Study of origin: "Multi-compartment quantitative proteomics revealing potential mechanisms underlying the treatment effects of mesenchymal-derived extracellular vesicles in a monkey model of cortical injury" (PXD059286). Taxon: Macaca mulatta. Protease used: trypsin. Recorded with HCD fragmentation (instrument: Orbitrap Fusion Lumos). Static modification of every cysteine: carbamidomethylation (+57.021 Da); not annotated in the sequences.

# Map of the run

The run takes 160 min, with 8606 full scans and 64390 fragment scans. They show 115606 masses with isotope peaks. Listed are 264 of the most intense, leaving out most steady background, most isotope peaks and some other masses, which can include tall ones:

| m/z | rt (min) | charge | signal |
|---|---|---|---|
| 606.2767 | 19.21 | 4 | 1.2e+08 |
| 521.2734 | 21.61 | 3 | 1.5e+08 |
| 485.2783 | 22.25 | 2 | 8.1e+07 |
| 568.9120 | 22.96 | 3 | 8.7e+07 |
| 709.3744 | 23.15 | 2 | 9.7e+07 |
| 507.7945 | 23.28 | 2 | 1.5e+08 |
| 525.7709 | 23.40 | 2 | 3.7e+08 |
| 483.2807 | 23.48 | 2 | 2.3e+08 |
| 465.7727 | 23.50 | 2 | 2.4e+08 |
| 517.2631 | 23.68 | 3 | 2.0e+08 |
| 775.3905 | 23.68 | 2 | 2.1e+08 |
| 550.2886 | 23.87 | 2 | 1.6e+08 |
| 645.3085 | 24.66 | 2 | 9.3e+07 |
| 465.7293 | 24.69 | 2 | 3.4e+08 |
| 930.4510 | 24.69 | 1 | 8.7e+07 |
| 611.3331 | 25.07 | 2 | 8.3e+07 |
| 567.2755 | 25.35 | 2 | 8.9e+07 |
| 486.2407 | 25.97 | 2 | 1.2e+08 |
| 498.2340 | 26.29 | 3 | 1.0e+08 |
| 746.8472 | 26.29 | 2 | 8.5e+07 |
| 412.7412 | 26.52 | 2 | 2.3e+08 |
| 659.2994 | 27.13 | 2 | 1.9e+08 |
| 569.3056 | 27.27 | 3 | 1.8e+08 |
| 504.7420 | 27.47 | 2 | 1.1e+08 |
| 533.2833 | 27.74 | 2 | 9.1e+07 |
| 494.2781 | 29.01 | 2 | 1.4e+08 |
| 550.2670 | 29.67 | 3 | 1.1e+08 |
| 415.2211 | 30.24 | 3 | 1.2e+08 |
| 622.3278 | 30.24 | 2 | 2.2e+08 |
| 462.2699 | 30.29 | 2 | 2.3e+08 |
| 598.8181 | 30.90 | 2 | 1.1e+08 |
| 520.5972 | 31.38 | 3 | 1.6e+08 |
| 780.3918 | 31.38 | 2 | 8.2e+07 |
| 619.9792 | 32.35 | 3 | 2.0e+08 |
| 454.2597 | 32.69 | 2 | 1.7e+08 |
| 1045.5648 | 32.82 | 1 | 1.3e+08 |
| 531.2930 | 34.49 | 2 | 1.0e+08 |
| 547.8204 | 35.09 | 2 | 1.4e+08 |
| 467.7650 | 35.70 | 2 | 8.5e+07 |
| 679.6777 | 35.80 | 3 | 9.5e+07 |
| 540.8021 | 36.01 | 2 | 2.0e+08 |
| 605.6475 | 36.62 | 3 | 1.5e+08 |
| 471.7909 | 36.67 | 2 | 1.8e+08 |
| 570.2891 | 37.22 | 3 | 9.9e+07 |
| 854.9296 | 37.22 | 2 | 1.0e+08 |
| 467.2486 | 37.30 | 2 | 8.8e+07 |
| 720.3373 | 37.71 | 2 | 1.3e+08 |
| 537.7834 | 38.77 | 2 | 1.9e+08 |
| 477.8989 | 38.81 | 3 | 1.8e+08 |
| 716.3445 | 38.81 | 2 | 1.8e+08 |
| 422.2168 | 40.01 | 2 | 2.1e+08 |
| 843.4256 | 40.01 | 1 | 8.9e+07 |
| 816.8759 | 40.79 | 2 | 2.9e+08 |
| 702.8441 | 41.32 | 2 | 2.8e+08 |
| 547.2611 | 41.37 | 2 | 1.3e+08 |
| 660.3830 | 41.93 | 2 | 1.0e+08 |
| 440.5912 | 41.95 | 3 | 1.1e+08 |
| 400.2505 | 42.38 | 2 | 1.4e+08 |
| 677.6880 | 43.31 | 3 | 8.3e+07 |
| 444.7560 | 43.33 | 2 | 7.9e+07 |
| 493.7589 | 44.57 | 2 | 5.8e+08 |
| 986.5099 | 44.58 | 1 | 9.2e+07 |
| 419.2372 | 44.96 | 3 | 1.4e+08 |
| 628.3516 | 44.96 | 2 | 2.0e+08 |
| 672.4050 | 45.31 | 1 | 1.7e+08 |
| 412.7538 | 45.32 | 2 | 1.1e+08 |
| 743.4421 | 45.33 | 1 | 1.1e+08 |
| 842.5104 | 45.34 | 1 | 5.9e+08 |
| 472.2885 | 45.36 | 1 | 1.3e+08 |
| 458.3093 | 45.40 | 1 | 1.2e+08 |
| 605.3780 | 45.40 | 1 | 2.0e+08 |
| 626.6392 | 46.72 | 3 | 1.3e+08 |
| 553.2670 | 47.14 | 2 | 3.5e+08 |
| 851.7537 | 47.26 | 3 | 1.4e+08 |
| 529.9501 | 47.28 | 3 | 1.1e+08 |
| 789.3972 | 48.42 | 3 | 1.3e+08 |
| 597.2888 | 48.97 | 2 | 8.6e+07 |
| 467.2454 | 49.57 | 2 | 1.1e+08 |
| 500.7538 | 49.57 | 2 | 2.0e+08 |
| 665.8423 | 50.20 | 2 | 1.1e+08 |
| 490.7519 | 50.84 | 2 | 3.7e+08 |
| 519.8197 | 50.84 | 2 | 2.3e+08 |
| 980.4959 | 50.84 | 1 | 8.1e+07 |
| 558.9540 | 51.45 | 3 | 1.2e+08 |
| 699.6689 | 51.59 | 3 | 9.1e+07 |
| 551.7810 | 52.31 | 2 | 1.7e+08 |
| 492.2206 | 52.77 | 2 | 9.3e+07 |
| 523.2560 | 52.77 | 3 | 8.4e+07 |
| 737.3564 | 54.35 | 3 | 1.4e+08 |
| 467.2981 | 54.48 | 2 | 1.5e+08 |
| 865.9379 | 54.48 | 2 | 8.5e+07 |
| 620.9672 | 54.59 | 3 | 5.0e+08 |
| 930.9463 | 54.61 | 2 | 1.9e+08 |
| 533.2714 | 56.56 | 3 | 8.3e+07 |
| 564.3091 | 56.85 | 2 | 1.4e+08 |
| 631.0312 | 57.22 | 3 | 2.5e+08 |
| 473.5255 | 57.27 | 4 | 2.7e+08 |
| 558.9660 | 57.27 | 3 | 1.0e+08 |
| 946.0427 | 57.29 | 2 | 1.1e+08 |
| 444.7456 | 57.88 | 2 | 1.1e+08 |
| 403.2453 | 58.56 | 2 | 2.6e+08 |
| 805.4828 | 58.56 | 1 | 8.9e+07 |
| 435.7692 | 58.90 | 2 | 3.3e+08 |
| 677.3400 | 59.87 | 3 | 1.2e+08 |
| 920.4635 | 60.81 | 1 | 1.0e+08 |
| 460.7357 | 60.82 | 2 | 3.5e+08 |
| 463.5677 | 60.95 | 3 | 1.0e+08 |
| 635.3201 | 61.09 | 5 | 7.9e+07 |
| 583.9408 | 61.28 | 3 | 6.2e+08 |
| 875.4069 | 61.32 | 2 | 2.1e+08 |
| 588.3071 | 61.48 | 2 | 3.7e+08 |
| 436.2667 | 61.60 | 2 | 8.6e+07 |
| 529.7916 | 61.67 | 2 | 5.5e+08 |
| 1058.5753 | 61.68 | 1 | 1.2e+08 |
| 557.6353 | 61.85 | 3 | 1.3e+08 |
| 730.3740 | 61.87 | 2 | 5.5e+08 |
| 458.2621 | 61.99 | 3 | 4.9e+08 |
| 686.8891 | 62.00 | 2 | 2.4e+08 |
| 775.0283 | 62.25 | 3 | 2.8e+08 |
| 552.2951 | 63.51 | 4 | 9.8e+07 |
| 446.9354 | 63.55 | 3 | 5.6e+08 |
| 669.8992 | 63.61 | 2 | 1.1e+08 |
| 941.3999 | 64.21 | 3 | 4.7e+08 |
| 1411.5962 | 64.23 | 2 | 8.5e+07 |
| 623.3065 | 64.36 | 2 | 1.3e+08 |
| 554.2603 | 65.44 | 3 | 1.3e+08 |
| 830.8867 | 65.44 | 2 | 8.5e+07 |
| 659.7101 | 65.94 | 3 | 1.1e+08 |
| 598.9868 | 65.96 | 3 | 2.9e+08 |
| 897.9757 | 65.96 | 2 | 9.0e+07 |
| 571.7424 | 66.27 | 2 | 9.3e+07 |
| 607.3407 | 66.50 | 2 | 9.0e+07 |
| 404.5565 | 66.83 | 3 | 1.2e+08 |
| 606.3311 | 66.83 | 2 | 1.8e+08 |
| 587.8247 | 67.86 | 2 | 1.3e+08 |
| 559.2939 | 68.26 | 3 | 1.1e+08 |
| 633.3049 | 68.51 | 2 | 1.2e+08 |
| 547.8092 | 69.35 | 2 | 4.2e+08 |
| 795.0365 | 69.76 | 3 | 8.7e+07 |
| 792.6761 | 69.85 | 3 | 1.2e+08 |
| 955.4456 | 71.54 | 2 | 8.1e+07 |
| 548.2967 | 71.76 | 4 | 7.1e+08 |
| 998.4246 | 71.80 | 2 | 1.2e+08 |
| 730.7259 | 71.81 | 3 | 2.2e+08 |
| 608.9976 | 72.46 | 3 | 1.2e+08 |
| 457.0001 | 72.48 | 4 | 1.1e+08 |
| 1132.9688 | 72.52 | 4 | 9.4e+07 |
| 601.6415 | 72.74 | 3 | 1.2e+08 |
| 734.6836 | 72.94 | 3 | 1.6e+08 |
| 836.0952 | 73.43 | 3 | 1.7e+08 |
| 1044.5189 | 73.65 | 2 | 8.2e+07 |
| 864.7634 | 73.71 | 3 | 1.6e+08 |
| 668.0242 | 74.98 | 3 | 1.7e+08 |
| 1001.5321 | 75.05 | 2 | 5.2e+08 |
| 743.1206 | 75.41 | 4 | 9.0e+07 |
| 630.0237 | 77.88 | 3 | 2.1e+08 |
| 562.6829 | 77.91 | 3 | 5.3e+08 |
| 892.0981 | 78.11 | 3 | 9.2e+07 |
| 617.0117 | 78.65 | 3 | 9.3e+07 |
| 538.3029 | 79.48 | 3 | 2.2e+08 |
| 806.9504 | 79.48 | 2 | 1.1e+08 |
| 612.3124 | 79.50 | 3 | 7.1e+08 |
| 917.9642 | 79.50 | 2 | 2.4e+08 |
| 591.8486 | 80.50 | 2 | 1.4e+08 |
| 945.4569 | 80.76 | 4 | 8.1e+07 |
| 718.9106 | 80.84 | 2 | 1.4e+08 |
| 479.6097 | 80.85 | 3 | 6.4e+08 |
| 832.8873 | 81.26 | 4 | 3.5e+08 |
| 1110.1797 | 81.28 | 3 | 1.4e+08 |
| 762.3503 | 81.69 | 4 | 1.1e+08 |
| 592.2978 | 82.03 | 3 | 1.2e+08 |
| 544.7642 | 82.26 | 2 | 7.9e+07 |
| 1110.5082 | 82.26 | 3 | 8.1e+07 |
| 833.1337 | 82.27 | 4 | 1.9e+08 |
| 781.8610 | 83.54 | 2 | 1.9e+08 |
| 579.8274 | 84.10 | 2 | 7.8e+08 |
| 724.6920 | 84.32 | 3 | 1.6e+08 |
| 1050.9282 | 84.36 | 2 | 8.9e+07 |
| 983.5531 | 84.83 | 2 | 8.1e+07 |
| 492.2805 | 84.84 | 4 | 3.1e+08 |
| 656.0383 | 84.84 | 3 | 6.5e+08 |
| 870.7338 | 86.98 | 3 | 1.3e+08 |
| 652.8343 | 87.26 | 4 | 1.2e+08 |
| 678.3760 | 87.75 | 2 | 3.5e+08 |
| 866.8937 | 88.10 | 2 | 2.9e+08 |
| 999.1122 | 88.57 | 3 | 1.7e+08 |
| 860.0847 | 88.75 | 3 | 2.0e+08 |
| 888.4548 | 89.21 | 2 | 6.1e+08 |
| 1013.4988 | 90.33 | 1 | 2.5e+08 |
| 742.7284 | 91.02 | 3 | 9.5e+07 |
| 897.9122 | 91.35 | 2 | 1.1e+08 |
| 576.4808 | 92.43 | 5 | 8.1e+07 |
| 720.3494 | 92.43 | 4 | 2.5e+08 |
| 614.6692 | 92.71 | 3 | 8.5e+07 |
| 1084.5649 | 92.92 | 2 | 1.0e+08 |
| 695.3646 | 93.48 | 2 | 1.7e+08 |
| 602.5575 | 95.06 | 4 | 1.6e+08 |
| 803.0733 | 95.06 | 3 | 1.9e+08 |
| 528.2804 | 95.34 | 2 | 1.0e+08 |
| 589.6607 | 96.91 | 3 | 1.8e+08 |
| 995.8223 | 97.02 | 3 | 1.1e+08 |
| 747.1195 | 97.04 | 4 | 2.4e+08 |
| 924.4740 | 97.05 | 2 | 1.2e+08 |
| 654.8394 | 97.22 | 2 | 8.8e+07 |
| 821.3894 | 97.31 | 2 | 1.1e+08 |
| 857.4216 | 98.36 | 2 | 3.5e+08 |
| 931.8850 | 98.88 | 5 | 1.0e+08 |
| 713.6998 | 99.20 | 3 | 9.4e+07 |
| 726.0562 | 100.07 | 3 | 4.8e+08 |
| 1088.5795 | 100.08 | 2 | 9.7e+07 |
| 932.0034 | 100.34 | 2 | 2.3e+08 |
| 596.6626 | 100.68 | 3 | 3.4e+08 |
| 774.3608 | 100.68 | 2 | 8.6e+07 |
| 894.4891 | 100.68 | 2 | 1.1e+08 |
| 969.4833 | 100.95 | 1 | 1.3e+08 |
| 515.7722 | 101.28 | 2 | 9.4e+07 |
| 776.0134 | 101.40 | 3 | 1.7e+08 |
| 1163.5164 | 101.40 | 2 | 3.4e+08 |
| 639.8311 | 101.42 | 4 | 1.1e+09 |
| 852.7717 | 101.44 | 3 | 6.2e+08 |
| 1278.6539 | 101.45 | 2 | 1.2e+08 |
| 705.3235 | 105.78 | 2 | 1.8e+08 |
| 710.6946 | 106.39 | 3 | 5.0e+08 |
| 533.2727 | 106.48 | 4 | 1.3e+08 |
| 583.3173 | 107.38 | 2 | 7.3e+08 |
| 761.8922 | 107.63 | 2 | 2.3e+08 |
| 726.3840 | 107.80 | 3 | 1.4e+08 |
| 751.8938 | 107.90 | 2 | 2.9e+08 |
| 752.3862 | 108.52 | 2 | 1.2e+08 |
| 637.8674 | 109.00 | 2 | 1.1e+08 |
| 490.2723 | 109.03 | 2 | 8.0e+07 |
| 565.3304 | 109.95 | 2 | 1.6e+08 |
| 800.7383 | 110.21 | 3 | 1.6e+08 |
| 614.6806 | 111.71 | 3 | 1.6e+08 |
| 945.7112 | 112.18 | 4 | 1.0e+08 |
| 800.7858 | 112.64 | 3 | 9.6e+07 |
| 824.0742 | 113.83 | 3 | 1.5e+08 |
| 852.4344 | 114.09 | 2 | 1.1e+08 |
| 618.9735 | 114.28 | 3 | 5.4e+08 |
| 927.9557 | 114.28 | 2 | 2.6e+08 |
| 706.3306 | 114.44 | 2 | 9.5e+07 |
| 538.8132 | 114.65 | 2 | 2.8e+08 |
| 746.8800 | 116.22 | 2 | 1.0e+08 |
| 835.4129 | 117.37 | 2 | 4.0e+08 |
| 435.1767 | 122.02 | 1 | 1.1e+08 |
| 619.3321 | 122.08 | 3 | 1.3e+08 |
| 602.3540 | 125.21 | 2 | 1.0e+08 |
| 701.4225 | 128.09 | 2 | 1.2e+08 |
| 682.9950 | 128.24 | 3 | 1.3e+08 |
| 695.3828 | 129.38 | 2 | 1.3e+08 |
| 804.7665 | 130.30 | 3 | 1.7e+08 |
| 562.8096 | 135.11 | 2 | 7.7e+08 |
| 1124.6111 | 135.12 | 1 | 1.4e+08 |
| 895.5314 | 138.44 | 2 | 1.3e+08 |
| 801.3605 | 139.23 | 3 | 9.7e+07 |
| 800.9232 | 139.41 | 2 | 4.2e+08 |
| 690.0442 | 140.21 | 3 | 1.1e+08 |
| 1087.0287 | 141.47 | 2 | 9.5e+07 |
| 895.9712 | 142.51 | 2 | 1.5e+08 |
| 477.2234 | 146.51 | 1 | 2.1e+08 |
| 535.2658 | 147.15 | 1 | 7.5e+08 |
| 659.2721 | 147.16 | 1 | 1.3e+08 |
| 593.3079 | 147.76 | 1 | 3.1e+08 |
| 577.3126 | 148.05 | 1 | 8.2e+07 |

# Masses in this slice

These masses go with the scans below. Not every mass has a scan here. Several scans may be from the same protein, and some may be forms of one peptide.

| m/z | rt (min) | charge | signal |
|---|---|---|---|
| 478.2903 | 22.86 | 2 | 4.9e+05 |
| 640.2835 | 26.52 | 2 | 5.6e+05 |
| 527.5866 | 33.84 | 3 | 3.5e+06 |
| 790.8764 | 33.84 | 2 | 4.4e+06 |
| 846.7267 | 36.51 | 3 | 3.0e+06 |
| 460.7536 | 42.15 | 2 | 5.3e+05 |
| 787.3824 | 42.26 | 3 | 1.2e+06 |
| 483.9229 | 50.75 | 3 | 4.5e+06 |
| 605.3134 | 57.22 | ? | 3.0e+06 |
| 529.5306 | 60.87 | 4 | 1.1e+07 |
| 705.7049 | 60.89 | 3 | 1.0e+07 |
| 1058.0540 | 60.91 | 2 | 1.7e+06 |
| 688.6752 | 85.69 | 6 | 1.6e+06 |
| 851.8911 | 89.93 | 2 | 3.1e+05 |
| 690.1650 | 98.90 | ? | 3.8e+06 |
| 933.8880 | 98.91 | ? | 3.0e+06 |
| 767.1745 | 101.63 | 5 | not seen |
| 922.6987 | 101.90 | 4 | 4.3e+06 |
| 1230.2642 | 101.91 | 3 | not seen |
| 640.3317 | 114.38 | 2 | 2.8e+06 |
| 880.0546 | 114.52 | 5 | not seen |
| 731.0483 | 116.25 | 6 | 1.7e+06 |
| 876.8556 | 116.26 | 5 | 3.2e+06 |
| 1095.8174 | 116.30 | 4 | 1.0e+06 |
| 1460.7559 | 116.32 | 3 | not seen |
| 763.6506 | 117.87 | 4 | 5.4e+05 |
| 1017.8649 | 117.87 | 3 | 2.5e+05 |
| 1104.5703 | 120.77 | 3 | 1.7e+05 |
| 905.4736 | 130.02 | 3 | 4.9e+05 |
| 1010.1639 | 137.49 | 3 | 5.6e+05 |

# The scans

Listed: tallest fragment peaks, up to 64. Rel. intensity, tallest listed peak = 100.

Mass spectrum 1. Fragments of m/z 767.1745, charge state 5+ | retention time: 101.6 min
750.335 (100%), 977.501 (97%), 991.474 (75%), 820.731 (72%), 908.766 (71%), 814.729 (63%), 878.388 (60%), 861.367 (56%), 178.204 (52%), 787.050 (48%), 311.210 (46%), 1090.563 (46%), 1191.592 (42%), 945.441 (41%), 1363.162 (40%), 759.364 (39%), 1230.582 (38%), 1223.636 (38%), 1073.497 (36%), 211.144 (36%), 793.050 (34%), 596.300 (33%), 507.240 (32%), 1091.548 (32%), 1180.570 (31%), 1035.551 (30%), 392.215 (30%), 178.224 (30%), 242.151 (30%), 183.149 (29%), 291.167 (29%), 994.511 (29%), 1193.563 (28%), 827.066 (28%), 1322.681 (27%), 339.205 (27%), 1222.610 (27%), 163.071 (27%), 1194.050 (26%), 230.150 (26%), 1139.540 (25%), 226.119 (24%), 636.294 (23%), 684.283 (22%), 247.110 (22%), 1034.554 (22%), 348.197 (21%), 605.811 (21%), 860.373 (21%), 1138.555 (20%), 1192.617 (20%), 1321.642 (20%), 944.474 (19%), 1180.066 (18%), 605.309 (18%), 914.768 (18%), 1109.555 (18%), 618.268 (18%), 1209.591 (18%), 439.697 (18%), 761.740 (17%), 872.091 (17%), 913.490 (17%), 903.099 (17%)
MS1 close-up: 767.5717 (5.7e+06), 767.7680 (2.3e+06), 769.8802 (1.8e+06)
Peak assignments:
- 163.07: y2
- 226.12: b3
- 291.17: y3
- 311.21: a4
- 339.21: b4
- 392.22: y4
- 439.70: y8++
- 507.24: y5
- 596.30: y11++
- 618.27: y6-H2O
- 636.29: y6
- 750.34: y7
- 759.36: b20+++
- 793.05: b21+++
- 860.37: y8-H2O
- 861.37: y8-NH3
- 878.39: y8
- 914.77: b24+++
- 944.47: b16++
- 991.47: y9
- 1073.50: y10-NH3
- 1138.56: b20++
- 1180.07: b21-H2O++
- 1180.57: b21-H2O++ M+1
- 1191.59: y11
- 1230.58: b22-H2O++
Best hit: APGIWLLHCHVTDHIHAGMETTYTVLQNEDTKSG
Chance of being right: 90%
From: Ceruloplasmin (CP, A0A1D5QT32)

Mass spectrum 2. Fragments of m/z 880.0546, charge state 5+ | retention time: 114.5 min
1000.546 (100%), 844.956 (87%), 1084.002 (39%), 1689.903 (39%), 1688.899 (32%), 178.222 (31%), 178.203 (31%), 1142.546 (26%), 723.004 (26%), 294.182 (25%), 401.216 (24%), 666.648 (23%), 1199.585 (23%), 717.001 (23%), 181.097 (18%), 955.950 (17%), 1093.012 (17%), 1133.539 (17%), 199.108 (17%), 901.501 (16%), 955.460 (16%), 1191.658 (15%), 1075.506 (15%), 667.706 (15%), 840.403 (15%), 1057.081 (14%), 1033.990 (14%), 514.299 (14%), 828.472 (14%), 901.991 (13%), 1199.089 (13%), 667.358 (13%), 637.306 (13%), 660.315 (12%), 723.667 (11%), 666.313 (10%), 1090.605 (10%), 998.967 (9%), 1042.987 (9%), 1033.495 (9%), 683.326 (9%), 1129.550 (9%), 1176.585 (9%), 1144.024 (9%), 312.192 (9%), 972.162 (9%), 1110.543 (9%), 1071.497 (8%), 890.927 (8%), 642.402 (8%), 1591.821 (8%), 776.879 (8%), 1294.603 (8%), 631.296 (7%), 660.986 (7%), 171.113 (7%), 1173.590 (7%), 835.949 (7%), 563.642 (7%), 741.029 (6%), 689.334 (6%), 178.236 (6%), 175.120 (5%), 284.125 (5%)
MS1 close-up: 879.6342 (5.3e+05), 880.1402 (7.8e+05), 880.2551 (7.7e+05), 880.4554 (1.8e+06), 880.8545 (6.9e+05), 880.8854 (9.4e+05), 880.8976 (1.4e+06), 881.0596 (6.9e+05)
Peak assignments:
- 171.11: internal PT-CO
- 175.12: y1
- 181.10: internal PT-H2O
- 199.11: internal PT
- 284.13: internal PGE
- 294.18: internal IPT-H2O
- 312.19: internal IPT
- 401.22: y3
- 514.30: y4
- 563.64: y14+++
- 637.31: b17+++
- 642.40: y5
- 666.31: b18+++
- 666.65: b18+++ M+1
- 667.36: y17+++
- 689.33: b12-H2O++
- 828.47: y6
- 835.95: y14-H2O++
- 840.40: b15++
- 844.96: y14++
- 890.93: b16++
- 901.50: y15++
- 955.46: b17++
- 998.97: b18++
- 1000.55: y17++
- 1033.50: b9-NH3
- 1033.99: b19-NH3++
- 1057.08: y18++
- 1084.00: b20-H2O++
- 1090.61: y8
- 1093.01: b20++
- 1133.54: b21-H2O++
- 1142.55: b21++
- 1191.66: y9
- 1199.09: b22++
- 1199.59: b22++ M+1
- 1591.82: y13
- 1688.90: y14
- 1689.90: y14 M+1
Best hit: NM[Oxidation]ATRPYSIHAHGVQTESSTVIPTLPGETLTYVWKIPER
Chance of being right: 90%
From: Ceruloplasmin (CP, A0A1D5QT32)

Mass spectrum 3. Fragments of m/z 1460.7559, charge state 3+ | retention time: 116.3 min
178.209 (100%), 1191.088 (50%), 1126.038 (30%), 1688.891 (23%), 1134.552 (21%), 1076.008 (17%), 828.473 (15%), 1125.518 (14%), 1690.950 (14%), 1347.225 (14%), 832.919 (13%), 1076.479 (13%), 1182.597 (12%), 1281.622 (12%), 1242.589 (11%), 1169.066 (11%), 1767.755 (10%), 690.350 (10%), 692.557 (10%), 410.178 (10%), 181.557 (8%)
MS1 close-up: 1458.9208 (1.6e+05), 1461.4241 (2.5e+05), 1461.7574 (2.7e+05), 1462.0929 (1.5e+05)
Against scan 2, the neutral mass is about 15.99 Da lighter. The peaks in common include scan 2's y6 and y14. Shifted by that mass, divided by the ion's charge: that scan's b21++ to 1134.55, b22++ to 1191.09.
Peak assignments:
- 828.47: y6
- 1076.01: b20-H2O++
- 1076.48: b20-NH3++
- 1125.52: b21-H2O++
- 1126.04: b21-NH3++
- 1134.55: b21++
- 1191.09: b22++
- 1242.59: b11
- 1281.62: b24-NH3++
- 1688.89: y14
Best hit: NMATRPYSIHAHGVQTESSTVIPTLPGETLTYVWKIPER
Chance of being right: 60%
From: Ceruloplasmin (CP, A0A1D5QT32), if the peptide is right

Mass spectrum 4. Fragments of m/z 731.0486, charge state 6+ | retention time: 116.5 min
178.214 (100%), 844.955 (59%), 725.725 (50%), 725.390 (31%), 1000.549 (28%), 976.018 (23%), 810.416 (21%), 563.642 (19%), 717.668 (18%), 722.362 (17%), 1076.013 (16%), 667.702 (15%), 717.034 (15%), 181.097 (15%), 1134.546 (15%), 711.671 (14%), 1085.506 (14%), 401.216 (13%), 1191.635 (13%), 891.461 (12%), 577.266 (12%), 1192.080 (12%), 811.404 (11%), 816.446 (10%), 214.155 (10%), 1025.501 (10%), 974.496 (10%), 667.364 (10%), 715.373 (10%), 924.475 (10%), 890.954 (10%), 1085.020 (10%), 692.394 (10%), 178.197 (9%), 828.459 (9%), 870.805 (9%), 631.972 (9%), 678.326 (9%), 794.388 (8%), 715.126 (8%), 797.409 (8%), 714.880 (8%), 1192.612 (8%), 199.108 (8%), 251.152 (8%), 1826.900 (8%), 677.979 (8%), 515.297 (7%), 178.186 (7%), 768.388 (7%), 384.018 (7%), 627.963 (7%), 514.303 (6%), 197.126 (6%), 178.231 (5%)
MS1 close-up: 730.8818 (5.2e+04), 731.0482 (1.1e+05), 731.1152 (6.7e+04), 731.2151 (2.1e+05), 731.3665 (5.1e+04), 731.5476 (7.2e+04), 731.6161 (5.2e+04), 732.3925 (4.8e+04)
Peak assignments:
- 401.22: y3
- 514.30: y4
- 563.64: y14+++
- 631.97: b17+++
- 667.36: y17+++
- 667.70: y17+++ M+1
- 768.39: b14++
- 794.39: b22+++
- 828.46: y6
- 844.96: y14++
- 1000.55: y17++
- 1025.50: b19-H2O++
- 1076.01: b20-H2O++
- 1085.02: b20++
- 1134.55: b21++
- 1191.64: y9
Best hit: NMATRPYSIHAHGVQTESSTVIPTLPGETLTYVWKIPER via the M+1 peak
Chance of being right: 90%
From: Ceruloplasmin (CP, A0A1D5QT32)

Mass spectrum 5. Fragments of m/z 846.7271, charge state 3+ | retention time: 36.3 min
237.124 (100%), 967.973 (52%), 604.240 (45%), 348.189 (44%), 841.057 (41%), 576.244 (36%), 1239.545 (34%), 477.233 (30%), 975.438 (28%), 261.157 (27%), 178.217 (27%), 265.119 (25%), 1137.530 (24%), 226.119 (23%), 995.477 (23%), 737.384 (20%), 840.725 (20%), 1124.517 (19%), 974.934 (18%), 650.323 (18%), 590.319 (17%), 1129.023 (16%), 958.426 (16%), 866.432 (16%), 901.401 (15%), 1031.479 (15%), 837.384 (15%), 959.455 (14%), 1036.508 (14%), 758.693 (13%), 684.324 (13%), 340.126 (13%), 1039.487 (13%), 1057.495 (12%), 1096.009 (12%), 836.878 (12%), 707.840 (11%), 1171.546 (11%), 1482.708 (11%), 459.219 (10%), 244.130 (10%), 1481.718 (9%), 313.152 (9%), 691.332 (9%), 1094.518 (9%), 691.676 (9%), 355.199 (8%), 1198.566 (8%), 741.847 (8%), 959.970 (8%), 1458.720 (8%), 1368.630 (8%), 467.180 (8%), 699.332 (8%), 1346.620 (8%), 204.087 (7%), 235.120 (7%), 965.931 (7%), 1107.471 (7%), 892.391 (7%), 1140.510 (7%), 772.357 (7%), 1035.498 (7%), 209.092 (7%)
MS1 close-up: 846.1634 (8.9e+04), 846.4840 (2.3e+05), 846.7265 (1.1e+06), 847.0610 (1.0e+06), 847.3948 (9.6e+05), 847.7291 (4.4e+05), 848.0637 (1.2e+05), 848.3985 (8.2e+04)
Peak assignments: none
Best hit: no reliable match

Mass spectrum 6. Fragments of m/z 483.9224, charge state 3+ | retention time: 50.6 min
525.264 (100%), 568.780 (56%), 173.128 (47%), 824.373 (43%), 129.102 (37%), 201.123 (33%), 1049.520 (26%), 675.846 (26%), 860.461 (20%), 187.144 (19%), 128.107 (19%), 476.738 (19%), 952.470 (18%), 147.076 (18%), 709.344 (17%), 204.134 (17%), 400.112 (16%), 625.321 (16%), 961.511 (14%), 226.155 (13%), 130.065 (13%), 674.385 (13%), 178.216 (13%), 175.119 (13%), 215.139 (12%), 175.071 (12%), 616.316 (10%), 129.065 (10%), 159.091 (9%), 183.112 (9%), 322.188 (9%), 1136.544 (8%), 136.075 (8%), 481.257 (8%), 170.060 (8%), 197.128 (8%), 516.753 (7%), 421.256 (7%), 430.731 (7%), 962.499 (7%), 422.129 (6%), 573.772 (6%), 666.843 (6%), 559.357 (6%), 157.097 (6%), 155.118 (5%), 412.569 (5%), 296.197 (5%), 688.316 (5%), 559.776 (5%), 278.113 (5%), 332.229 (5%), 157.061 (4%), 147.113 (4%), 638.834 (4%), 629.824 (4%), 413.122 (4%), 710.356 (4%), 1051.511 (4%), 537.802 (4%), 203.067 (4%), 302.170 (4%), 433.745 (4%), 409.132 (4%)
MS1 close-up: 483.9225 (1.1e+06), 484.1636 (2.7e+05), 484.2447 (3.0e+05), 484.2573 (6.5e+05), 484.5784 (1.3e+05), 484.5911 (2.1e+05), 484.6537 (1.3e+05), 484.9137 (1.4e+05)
Peak assignments:
- 129.10: y1-H2O
- 147.11: y1
- 173.13: a2
- 183.11: b2-H2O
- 201.12: b2
- 302.17: internal TVT
- 516.75: y10-NH3++
- 525.26: y10++
- 616.32: y12-H2O++
- 625.32: y12++
- 666.84: y13-H2O++
- 675.85: y13++
- 1049.52: y10
Best hit: VTVTGFRPGGAMEK
Chance of being right: 70%
From: PDZ domain-containing protein 2 (EGK_16398, G7MV17), if the peptide is right

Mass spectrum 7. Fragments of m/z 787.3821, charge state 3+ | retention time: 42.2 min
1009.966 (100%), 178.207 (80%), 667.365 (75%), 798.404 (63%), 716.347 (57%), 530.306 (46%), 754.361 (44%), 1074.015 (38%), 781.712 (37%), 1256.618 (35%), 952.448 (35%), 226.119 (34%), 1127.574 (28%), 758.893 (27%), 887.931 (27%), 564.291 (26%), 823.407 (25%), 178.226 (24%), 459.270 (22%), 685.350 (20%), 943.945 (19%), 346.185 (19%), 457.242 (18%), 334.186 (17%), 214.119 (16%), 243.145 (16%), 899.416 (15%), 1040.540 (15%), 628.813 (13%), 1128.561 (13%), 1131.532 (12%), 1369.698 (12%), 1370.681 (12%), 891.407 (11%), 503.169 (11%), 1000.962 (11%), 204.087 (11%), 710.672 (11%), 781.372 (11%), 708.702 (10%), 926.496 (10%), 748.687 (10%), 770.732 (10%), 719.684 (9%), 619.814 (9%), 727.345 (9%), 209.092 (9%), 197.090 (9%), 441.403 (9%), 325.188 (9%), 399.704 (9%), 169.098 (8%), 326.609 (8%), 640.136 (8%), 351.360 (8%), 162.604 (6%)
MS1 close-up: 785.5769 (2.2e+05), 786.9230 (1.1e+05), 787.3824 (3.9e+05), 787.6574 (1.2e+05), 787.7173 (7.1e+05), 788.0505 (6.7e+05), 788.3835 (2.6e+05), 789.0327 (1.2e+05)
Peak assignments: none
Best hit: none found

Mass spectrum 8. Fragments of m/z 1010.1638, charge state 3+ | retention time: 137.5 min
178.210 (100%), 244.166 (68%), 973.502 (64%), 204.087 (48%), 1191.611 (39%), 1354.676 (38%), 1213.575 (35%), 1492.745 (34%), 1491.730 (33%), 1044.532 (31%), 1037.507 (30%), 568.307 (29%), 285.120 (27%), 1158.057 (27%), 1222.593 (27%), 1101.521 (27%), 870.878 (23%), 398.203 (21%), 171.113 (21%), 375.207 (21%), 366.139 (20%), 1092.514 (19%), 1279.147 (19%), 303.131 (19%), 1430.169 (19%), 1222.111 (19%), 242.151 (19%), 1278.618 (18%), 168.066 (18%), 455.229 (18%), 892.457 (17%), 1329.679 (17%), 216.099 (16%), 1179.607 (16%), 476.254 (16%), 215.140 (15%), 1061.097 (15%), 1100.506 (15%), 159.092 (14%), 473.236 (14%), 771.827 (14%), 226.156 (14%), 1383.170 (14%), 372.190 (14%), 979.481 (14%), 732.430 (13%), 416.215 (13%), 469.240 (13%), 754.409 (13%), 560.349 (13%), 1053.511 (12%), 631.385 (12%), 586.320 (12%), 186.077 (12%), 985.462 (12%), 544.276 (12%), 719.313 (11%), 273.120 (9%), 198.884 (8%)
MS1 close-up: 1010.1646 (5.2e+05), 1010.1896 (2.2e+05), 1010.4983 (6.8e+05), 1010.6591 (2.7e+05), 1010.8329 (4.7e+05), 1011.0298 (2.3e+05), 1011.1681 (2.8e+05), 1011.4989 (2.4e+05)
Peak assignments: none
Best hit: not identified

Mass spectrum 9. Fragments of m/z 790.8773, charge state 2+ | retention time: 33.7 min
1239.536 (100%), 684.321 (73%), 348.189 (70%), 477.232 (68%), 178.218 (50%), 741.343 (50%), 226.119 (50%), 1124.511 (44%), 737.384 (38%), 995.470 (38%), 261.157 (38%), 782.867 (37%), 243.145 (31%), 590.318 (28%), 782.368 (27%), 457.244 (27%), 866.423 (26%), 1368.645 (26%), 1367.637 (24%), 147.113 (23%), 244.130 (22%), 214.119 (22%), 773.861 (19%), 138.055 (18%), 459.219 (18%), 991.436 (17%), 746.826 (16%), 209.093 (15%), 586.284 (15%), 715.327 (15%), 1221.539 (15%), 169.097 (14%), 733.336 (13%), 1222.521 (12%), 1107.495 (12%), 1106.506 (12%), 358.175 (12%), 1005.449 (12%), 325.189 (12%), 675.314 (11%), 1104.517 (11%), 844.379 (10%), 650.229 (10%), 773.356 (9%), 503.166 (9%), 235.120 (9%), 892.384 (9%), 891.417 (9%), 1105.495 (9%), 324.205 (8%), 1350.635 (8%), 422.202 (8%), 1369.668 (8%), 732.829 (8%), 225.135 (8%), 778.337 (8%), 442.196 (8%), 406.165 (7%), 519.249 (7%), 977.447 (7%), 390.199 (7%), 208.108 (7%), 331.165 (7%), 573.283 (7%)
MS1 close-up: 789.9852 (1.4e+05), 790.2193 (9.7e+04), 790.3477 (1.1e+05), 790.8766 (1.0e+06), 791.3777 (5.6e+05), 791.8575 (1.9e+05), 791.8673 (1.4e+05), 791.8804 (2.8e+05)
Peak assignments: none
Best hit: no confident match

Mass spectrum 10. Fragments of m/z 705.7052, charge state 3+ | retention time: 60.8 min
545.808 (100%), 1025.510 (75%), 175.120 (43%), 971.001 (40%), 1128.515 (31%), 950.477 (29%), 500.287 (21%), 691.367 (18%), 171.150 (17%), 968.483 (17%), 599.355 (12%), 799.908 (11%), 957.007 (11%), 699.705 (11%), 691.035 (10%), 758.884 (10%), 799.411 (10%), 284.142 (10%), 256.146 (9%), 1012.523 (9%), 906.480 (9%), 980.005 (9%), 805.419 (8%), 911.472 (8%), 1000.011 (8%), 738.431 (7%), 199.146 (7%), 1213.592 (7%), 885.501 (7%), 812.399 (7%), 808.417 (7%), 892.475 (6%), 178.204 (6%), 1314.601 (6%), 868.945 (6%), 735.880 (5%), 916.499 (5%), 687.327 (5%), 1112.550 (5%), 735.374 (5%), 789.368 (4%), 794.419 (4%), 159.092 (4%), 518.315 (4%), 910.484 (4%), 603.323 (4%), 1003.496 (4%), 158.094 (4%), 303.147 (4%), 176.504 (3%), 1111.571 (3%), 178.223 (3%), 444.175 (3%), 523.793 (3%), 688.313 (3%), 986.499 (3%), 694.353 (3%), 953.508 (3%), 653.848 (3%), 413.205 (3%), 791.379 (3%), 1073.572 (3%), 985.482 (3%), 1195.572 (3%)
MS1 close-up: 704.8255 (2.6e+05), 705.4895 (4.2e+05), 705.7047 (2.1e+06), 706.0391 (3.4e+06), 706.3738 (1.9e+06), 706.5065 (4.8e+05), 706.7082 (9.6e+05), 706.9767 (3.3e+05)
Peak assignments:
- 158.09: y1-NH3
- 171.15: a2
- 175.12: y1
- 199.15: b2
- 500.29: y4
- 518.32: b4
- 545.81: y9++
- 599.36: y5
- 603.32: y10++
- 653.85: y11++
- 699.71: parent-H2O+++
- 735.37: y12++
- 735.88: y12++ M+1
- 738.43: y6-NH3
- 758.88: b12++
- 799.41: y13++
- 799.91: b13-NH3++
- 808.42: b13++
- 868.95: y14-NH3++
- 885.50: y7-NH3
- 892.48: b7-H2O
- 906.48: b15++
- 910.48: b7
- 950.48: y15-NH3++
- 971.00: b16++
- 1000.01: y16-NH3++
- 1025.51: b8
- 1073.57: y9-NH3
- 1112.55: b9
- 1195.57: b10-H2O
- 1213.59: b10
Best hit: VVYRQYTDSTFRVPVER
Chance of being right: 99%
From: Ceruloplasmin (CP, A0A1D5QT32)

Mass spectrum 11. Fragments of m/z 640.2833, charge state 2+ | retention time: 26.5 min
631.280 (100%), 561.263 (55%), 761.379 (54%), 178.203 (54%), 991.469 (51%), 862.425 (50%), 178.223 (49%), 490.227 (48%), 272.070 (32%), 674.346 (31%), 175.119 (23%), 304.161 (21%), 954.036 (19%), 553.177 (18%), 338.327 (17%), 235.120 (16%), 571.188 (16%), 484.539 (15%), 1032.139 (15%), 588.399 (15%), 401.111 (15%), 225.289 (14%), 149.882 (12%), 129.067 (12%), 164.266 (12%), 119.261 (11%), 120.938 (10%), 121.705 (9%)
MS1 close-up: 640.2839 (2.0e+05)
Peak assignments:
- 129.07: internal AG
- 175.12: y1
- 272.07: b2-NH3
- 304.16: y2
- 401.11: b3-NH3
- 490.23: y4
- 561.26: y5
- 631.28: parent-H2O++
- 674.35: y6
- 761.38: y7
- 862.43: y8
- 991.47: y9
Best hit: QCETSLAGEER
Chance of being right: 99%
From: Insulin-like growth factor-binding protein 1 (IGFBP1, A0A1D5QTL3)

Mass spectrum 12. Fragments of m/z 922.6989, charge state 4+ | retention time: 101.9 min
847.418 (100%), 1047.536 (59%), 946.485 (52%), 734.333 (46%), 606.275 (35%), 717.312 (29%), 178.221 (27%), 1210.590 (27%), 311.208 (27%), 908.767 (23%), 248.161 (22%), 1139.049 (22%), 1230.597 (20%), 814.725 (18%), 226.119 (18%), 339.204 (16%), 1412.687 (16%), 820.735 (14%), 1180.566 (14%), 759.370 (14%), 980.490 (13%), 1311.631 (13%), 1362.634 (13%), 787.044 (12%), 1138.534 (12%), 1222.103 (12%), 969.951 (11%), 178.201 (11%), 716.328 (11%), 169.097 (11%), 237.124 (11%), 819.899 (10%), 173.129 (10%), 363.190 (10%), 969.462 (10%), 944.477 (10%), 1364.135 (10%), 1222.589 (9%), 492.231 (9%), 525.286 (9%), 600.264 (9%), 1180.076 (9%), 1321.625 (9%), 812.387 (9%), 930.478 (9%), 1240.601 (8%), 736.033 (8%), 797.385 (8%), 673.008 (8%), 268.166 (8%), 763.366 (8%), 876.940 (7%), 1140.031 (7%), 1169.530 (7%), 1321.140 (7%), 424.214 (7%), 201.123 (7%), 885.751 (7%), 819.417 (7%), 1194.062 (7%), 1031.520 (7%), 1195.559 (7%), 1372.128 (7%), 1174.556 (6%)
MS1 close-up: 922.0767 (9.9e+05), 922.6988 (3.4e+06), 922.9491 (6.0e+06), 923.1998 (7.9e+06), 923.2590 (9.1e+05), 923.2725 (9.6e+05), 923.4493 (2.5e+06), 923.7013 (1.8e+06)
Compared with scan 1, the neutral mass is about 144.07 Da lighter. Shared peaks include scan 1's b3, b4, b16++, b20++ and b20+++. Shifted by that mass: that scan's y6 to 492.23 (y4 here), y7 to 606.28 (y5 here), y8 to 734.33 (y6 here), y9 to 847.42 (y7 here), y11 to 1047.54 (y9 here).
Peak assignments:
- 169.10: b2
- 173.13: internal VT-CO
- 201.12: internal VT
- 226.12: b3
- 248.16: y2
- 268.17: internal PGI
- 311.21: a4
- 339.20: b4
- 363.19: y3
- 424.21: y7++
- 492.23: y4
- 525.29: b5
- 606.28: y5
- 716.33: y6-H2O
- 717.31: y6-NH3
- 734.33: y6
- 759.37: b20+++
- 819.42: b14++
- 847.42: y7
- 944.48: b16++
- 946.49: y8
- 969.46: y17++
- 1047.54: y9
- 1138.53: b20++
- 1180.08: b21-H2O++
- 1194.06: y21-NH3++
- 1210.59: y10
- 1230.60: b22-H2O++
- 1311.63: y11
- 1321.14: b23++
- 1362.63: b24-H2O++
- 1412.69: y12
Best hit: APGIWLLHCHVTDHIHAGMETTYTVLQNEDTK
Chance of being right: 99%
From: Ceruloplasmin (CP, A0A1D5QT32)

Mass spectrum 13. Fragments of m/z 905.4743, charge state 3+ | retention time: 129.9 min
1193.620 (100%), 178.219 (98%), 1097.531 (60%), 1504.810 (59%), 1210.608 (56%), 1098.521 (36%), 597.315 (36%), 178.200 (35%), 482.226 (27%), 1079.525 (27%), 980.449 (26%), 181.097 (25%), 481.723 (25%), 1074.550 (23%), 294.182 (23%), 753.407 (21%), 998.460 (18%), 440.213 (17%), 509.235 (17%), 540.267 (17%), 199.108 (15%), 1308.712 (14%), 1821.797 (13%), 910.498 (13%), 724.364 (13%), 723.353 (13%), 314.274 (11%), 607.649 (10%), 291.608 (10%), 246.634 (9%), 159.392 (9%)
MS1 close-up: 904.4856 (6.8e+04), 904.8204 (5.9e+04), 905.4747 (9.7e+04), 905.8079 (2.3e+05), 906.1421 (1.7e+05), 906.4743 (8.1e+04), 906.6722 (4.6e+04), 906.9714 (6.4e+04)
Peak assignments:
- 181.10: internal PT-H2O
- 199.11: internal PT
- 540.27: b11-H2O++
- 597.32: y10++
- 723.35: b7
- 910.50: y7
- 980.45: b10-H2O
- 998.46: b10
- 1079.53: b11-H2O
- 1097.53: b11
- 1193.62: y10
- 1210.61: b12
- 1504.81: y13
Best hit: AHGVQTESSTVIPTLPGETLTYVWK
Chance of being right: 90%
From: Ceruloplasmin (CP, A0A1D5QT32)

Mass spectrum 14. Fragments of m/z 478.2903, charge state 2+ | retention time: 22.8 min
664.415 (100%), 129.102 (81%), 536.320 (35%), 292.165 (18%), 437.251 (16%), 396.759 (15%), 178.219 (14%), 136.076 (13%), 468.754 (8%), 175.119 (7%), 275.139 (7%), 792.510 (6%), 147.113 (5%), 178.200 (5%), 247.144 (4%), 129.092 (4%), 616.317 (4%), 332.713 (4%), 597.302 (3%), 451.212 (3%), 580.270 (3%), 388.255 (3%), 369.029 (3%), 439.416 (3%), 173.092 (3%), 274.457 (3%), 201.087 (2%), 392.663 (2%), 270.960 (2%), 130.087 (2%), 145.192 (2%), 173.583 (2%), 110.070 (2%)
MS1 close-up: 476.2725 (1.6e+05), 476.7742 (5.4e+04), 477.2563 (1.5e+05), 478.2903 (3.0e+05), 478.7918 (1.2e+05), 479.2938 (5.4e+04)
Peak assignments:
- 136.08: Y immonium
- 175.12: y1
- 275.14: b2-NH3
- 292.17: b2
- 332.71: y5++
- 396.76: y6++
- 437.25: y3
- 536.32: y4
- 664.42: y5
- 792.51: y6
Best hit: YKKVVYR
Chance of being right: 99%
From: Ceruloplasmin (CP, A0A1D5QT32)

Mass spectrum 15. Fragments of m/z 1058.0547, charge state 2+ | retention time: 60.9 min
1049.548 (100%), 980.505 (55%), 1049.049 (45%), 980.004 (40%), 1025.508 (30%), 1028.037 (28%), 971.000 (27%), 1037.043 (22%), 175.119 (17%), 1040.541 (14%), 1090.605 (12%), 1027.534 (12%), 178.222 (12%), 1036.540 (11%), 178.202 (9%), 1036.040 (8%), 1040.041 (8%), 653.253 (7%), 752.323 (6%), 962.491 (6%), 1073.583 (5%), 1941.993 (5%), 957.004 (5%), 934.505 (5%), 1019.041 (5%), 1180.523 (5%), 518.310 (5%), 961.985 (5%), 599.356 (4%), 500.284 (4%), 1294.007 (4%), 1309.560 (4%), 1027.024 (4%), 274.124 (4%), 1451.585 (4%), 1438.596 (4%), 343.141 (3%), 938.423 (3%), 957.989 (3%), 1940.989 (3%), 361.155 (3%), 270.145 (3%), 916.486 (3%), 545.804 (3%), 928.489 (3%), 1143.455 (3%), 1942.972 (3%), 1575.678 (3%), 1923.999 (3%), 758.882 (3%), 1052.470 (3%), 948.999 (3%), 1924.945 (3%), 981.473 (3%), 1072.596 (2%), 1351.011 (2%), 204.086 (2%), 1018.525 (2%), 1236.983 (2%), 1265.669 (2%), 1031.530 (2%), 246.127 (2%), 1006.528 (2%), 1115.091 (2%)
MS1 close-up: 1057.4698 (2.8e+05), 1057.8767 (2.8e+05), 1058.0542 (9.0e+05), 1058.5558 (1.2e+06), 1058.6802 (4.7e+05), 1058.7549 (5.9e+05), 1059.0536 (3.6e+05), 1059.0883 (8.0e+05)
Same neutral mass as scan 10, at another charge and at about the same time. Recurring here: scan 10's b4, b8, b12++, b16++, y1, y4, y5 and y9++.
Peak assignments:
- 175.12: y1
- 500.28: y4
- 518.31: b4
- 545.80: y9++
- 599.36: y5
- 758.88: b12++
- 961.99: b16-H2O++
- 962.49: b16-NH3++
- 971.00: b16++
- 1025.51: b8
- 1049.05: parent-H2O++
- 1049.55: parent-NH3++
- 1072.60: y9-H2O
- 1073.58: y9-NH3
- 1090.61: y9
- 1940.99: b16
- 1941.99: b16 M+1
Best hit: VVYRQYTDSTFRVPVER
Chance of being right: 90%
From: Ceruloplasmin (CP, A0A1D5QT32)
Likely also present: LCSLDNGECDQFCHEEQNSVVCSCAR, 3+, precursor 1058.75. Ions: b2 274.12, b3 361.16, y5 653.25, y6 752.32, y8 938.42, y9 1052.47, y10 1180.52, y11 1309.56, y13 1575.68

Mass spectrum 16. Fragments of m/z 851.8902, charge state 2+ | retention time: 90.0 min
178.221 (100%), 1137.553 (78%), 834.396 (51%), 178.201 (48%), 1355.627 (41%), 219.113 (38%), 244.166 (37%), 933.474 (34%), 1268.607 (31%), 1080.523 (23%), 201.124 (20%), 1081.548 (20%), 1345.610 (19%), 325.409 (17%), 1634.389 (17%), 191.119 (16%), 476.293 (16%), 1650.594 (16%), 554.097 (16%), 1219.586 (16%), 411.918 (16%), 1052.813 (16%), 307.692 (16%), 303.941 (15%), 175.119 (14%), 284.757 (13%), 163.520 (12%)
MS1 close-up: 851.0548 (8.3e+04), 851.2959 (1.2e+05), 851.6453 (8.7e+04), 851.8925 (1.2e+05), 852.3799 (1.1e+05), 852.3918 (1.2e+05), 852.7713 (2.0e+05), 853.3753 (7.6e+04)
Peak assignments:
- 175.12: y1
- 191.12: a2
- 201.12: internal LS
- 219.11: b2
- 834.40: y7
- 1080.52: y9
- 1137.55: y10
- 1355.63: y12
Best hit: FAESMGFVNEDLSTR
Chance of being right: 99%
From: N(4)-(Beta-N-acetylglucosaminyl)-L-asparaginase (AGA, F6T3R7)

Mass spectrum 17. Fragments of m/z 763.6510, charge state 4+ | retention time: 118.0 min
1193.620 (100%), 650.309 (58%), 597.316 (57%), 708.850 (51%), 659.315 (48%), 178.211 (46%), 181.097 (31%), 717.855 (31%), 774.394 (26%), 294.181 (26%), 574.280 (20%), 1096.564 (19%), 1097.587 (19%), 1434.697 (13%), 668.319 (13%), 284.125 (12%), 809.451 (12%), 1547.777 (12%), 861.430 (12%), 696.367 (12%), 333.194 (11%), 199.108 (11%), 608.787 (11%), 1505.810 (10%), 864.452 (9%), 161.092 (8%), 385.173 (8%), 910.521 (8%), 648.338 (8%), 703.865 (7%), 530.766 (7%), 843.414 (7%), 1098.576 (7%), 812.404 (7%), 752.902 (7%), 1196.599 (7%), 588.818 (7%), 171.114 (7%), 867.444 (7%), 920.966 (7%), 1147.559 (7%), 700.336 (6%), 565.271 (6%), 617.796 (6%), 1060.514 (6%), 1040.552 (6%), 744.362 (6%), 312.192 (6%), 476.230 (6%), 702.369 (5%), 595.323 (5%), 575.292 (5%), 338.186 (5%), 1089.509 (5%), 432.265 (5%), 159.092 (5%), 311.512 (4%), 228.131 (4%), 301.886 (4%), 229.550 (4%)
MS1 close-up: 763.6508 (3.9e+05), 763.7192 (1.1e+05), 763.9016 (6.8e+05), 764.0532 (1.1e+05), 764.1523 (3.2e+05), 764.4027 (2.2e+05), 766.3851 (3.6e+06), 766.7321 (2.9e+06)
Compared with scan 13, the neutral mass is about 337.17 Da heavier. Shared peaks include that scan's y10 and y10++. Moved by the same mass: that scan's b7 to 1060.51 (b10 here), b11 to 1434.70 (b14 here), b12 to 1547.78 (b15 here).
Peak assignments:
- 159.09: W immonium
- 171.11: internal PT-CO
- 181.10: internal PT-H2O
- 199.11: internal PT
- 284.13: internal PGE
- 294.18: internal IPT-H2O
- 312.19: internal IPT
- 333.19: y2
- 338.19: b3
- 385.17: internal PGET
- 432.27: y3
- 530.77: b10++
- 565.27: b11-H2O++
- 574.28: b11++
- 595.32: y4
- 597.32: y10++
- 608.79: b12-H2O++
- 617.80: b12++
- 659.32: b13-H2O++
- 668.32: b13++
- 696.37: y5
- 702.37: b7
- 708.85: b14-H2O++
- 717.86: b14++
- 752.90: y13++
- 774.39: b15++
- 809.45: y6
- 812.40: b8-H2O
- 864.45: b17-H2O++
- 910.52: y7
- 920.97: b18-H2O++
- 1060.51: b10
- 1096.56: y9
- 1147.56: b11
- 1193.62: y10
- 1434.70: b14
- 1547.78: b15
Best hit: SIHAHGVQTESSTVIPTLPGETLTYVWK
Chance of being right: 99%
From: Ceruloplasmin (CP, A0A1D5QT32)

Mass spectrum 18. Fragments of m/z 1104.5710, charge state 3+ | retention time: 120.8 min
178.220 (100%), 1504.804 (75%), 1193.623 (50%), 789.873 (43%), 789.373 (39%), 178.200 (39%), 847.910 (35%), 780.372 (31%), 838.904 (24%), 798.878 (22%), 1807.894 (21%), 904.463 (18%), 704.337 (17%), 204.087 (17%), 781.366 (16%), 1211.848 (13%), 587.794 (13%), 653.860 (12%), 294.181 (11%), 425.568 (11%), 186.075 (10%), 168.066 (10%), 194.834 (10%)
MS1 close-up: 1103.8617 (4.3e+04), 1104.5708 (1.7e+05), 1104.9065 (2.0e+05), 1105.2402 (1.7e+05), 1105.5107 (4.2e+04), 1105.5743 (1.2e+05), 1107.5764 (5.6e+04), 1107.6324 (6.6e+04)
Compared with scan 17, the neutral mass is about 260.12 Da heavier. The peaks in common include scan 17's y10. Shifted by that mass, divided by the ion's charge: that scan's b11++ to 704.34 (b13++ here), b14++ to 847.91 (b16++ here), b15 to 1807.89 (b17 here), b15++ to 904.46 (b17++ here).
Peak assignments:
- 587.79: b11-NH3++
- 653.86: y11++
- 704.34: b13++
- 789.37: b15-H2O++
- 789.87: b15-NH3++
- 838.90: b16-H2O++
- 847.91: b16++
- 904.46: b17++
- 1193.62: y10
- 1504.80: y13
- 1807.89: b17
Best hit: PYSIHAHGVQTESSTVIPTLPGETLTYVWK
Chance of being right: 60%
From: Ceruloplasmin (CP, A0A1D5QT32), if the peptide is right

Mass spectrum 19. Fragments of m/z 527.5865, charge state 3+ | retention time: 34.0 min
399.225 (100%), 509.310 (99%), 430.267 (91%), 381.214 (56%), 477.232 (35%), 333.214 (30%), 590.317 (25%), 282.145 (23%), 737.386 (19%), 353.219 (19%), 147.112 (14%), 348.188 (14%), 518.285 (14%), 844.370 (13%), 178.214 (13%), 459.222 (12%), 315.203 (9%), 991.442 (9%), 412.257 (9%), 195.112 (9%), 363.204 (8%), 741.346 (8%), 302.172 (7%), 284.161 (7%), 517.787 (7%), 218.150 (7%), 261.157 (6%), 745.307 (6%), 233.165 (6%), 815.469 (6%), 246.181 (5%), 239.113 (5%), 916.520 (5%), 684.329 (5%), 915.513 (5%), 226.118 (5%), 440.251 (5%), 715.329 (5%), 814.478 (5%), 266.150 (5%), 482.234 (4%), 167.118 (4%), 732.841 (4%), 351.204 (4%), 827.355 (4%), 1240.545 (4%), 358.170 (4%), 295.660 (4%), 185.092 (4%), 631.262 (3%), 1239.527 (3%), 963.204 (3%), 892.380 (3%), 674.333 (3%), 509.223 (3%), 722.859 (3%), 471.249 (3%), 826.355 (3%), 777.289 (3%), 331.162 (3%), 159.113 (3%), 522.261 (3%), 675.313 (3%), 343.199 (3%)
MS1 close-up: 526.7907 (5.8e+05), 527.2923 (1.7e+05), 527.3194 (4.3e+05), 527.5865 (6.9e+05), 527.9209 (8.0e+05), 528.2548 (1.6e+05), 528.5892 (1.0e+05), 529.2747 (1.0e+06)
Peak assignments: none
Best hit: no reliable match

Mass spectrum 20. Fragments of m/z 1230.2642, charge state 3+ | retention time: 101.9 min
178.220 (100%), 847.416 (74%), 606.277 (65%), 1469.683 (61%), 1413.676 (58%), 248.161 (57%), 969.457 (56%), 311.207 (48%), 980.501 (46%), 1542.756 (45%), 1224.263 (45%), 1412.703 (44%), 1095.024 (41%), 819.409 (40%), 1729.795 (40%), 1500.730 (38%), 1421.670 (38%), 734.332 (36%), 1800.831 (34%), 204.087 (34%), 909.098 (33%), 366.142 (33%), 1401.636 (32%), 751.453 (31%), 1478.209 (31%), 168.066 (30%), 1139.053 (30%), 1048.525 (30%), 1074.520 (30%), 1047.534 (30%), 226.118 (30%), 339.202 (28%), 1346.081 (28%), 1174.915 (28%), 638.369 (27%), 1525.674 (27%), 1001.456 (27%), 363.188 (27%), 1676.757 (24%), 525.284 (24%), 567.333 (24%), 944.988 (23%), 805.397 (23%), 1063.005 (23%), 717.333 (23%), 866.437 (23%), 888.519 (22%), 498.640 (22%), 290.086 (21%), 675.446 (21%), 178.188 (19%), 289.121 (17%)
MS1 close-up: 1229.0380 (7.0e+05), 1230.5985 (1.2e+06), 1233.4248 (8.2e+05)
Peak assignments:
- 226.12: b3
- 248.16: y2
- 311.21: a4
- 339.20: b4
- 363.19: y3
- 525.28: b5
- 567.33: internal PGIWL
- 606.28: y5
- 638.37: b6
- 734.33: y6
- 751.45: b7
- 819.41: b14++
- 847.42: y7
- 888.52: b8
- 969.46: y17++
- 1047.53: y9
- 1048.53: b9
- 1224.26: parent-NH3+++
- 1412.70: y12
- 1500.73: b13
- 1729.80: y15
- 1800.83: y16
Best hit: APGIWLLHCHVTDHIHAGMETTYTVLQNEDTK via the M+1 peak
Chance of being right: 99%
From: Ceruloplasmin (CP, A0A1D5QT32)

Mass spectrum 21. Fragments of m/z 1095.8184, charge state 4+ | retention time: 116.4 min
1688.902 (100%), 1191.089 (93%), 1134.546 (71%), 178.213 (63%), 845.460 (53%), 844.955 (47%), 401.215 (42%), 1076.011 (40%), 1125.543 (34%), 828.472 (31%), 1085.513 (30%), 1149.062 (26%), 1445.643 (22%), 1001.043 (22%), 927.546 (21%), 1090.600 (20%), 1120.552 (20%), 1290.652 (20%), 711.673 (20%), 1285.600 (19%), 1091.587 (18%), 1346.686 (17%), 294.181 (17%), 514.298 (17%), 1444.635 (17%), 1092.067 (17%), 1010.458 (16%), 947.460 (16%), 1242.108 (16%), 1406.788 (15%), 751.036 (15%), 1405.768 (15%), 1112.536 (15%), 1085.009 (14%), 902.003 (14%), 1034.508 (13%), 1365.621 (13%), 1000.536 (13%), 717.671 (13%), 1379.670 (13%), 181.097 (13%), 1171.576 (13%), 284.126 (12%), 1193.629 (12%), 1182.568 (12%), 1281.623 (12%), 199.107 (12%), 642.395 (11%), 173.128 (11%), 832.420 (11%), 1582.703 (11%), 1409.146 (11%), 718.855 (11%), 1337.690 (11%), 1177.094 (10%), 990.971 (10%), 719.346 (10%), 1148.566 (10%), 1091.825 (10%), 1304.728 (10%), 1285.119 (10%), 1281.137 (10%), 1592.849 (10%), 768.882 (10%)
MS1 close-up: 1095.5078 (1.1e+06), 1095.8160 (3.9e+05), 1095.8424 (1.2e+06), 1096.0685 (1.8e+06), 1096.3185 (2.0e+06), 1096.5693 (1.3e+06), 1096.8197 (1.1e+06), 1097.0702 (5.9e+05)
Compared with scan 2, the neutral mass is about 15.99 Da lighter. Recurring here: scan 2's y3, y4, y5, y6, y8, y14, y14++ and y17++. Shifted by that mass, divided by the ion's charge: that scan's b15++ to 832.42, b17++ to 947.46, b18++ to 990.97, b20++ to 1085.01, b21++ to 1134.55.
Peak assignments:
- 181.10: internal PT-H2O
- 199.11: internal PT
- 284.13: internal PGE
- 401.22: y3
- 514.30: y4
- 642.40: y5
- 718.86: b13++
- 828.47: y6
- 832.42: b15++
- 844.96: y14++
- 845.46: y14++ M+1
- 927.55: y7
- 947.46: b17++
- 990.97: b18++
- 1000.54: y17++
- 1001.04: y17++ M+1
- 1034.51: b9
- 1076.01: b20-H2O++
- 1085.01: b20++
- 1085.51: b20++ M+1
- 1090.60: y8
- 1125.54: b21-H2O++
- 1134.55: b21++
- 1171.58: b10
- 1182.57: b22-NH3++
- 1191.09: b22++
- 1281.14: b24-H2O++
- 1281.62: b24-NH3++
- 1304.73: y10
- 1337.69: b25-H2O++
- 1346.69: b25++
- 1379.67: b12
- 1405.77: y11
- 1688.90: y14
Best hit: NMATRPYSIHAHGVQTESSTVIPTLPGETLTYVWKIPER
Chance of being right: 99%
From: Ceruloplasmin (CP, A0A1D5QT32)

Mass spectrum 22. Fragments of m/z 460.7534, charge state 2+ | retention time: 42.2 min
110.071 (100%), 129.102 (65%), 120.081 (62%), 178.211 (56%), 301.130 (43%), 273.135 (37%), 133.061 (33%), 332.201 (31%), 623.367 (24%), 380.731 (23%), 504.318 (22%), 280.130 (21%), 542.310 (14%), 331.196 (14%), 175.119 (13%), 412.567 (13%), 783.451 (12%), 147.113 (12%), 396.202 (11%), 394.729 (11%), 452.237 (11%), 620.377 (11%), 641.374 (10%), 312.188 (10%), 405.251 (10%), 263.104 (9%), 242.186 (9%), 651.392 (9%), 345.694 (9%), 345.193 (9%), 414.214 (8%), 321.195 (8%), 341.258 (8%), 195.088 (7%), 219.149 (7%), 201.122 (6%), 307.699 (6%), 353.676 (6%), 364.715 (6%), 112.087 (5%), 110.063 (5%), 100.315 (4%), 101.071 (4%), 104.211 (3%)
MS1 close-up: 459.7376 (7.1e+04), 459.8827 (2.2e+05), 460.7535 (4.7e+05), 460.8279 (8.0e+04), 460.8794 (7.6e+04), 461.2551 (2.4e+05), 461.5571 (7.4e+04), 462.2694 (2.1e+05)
Peak assignments:
- 110.07: H immonium
- 120.08: F immonium
- 133.06: y1
- 242.19: internal LK
- 263.10: y2-NH3
- 273.14: a2
- 280.13: y2
- 301.13: b2
- 312.19: b5-H2O++
- 321.20: b5++
- 341.26: internal LKV
- 394.73: b6++
- 396.20: b3-H2O
- 405.25: internal YLK
- 414.21: b3
- 452.24: parent-NH3++
- 504.32: internal YLKV
- 542.31: b4
- 620.38: y5
- 623.37: b5-H2O
- 641.37: b5
- 783.45: y6
Best hit: HYLKVFN
Chance of being right: 98%
From: Ceruloplasmin (CP, A0A1D5QT32)

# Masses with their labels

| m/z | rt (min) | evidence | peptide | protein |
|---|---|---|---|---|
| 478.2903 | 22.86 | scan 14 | YKKVVYR | Ceruloplasmin (A0A1D5QT32) |
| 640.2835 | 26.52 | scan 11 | QCETSLAGEER | IGFBP1 |
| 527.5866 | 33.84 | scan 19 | not assigned | - |
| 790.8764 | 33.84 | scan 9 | not assigned | - |
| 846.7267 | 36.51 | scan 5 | not assigned | - |
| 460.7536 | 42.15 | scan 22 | HYLKVFN | Ceruloplasmin (A0A1D5QT32) |
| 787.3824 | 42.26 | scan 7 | not assigned | - |
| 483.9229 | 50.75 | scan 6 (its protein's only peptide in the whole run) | VTVTGFRPGGAMEK (uncertain) | PDZ domain-containing protein 2 (G7MV17), if the peptide is right (rests on one peptide) |
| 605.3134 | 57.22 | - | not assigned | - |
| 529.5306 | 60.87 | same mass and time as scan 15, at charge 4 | VVYRQYTDSTFRVPVER | Ceruloplasmin (A0A1D5QT32) |
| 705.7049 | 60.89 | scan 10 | VVYRQYTDSTFRVPVER | Ceruloplasmin (A0A1D5QT32) |
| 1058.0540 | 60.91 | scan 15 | VVYRQYTDSTFRVPVER | Ceruloplasmin (A0A1D5QT32) |
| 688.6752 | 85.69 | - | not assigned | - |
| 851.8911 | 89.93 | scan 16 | FAESMGFVNEDLSTR | AGA |
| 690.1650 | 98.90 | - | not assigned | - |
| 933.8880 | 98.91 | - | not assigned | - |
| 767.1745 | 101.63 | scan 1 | APGIWLLHCHVTDHIHAGMETTYTVLQNEDTKSG | Ceruloplasmin (A0A1D5QT32) |
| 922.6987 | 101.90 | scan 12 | APGIWLLHCHVTDHIHAGMETTYTVLQNEDTK | Ceruloplasmin (A0A1D5QT32) |
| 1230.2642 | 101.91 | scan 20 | APGIWLLHCHVTDHIHAGMETTYTVLQNEDTK via the M+1 peak | Ceruloplasmin (A0A1D5QT32) |
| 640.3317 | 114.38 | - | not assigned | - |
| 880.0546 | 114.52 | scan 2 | NM[Oxidation]ATRPYSIHAHGVQTESSTVIPTLPGETLTYVWKIPER | Ceruloplasmin (A0A1D5QT32) |
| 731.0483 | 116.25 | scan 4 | NMATRPYSIHAHGVQTESSTVIPTLPGETLTYVWKIPER via the M+1 peak | Ceruloplasmin (A0A1D5QT32) |
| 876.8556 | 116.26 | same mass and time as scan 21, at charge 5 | NMATRPYSIHAHGVQTESSTVIPTLPGETLTYVWKIPER | Ceruloplasmin (A0A1D5QT32) |
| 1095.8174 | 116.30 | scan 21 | NMATRPYSIHAHGVQTESSTVIPTLPGETLTYVWKIPER | Ceruloplasmin (A0A1D5QT32) |
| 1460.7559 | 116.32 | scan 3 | NMATRPYSIHAHGVQTESSTVIPTLPGETLTYVWKIPER (uncertain) | Ceruloplasmin (A0A1D5QT32), if the peptide is right |
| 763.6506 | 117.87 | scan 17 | SIHAHGVQTESSTVIPTLPGETLTYVWK | Ceruloplasmin (A0A1D5QT32) |
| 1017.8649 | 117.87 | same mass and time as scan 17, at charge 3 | SIHAHGVQTESSTVIPTLPGETLTYVWK | Ceruloplasmin (A0A1D5QT32) |
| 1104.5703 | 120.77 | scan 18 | PYSIHAHGVQTESSTVIPTLPGETLTYVWK (uncertain) | Ceruloplasmin (A0A1D5QT32), if the peptide is right |
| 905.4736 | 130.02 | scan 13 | AHGVQTESSTVIPTLPGETLTYVWK | Ceruloplasmin (A0A1D5QT32) |
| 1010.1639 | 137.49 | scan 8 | not assigned | - |

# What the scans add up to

- Scans 1, 2, 4, 10, 12, 13, 14, 15, 17, 20, 21 and 22: 8 peptides of Ceruloplasmin (CP, A0A1D5QT32). These scans cover residues 779-798, 826-864, 903-909 and 1032-1065 of its 1065 residues. Scans 3 and 18 may belong here too.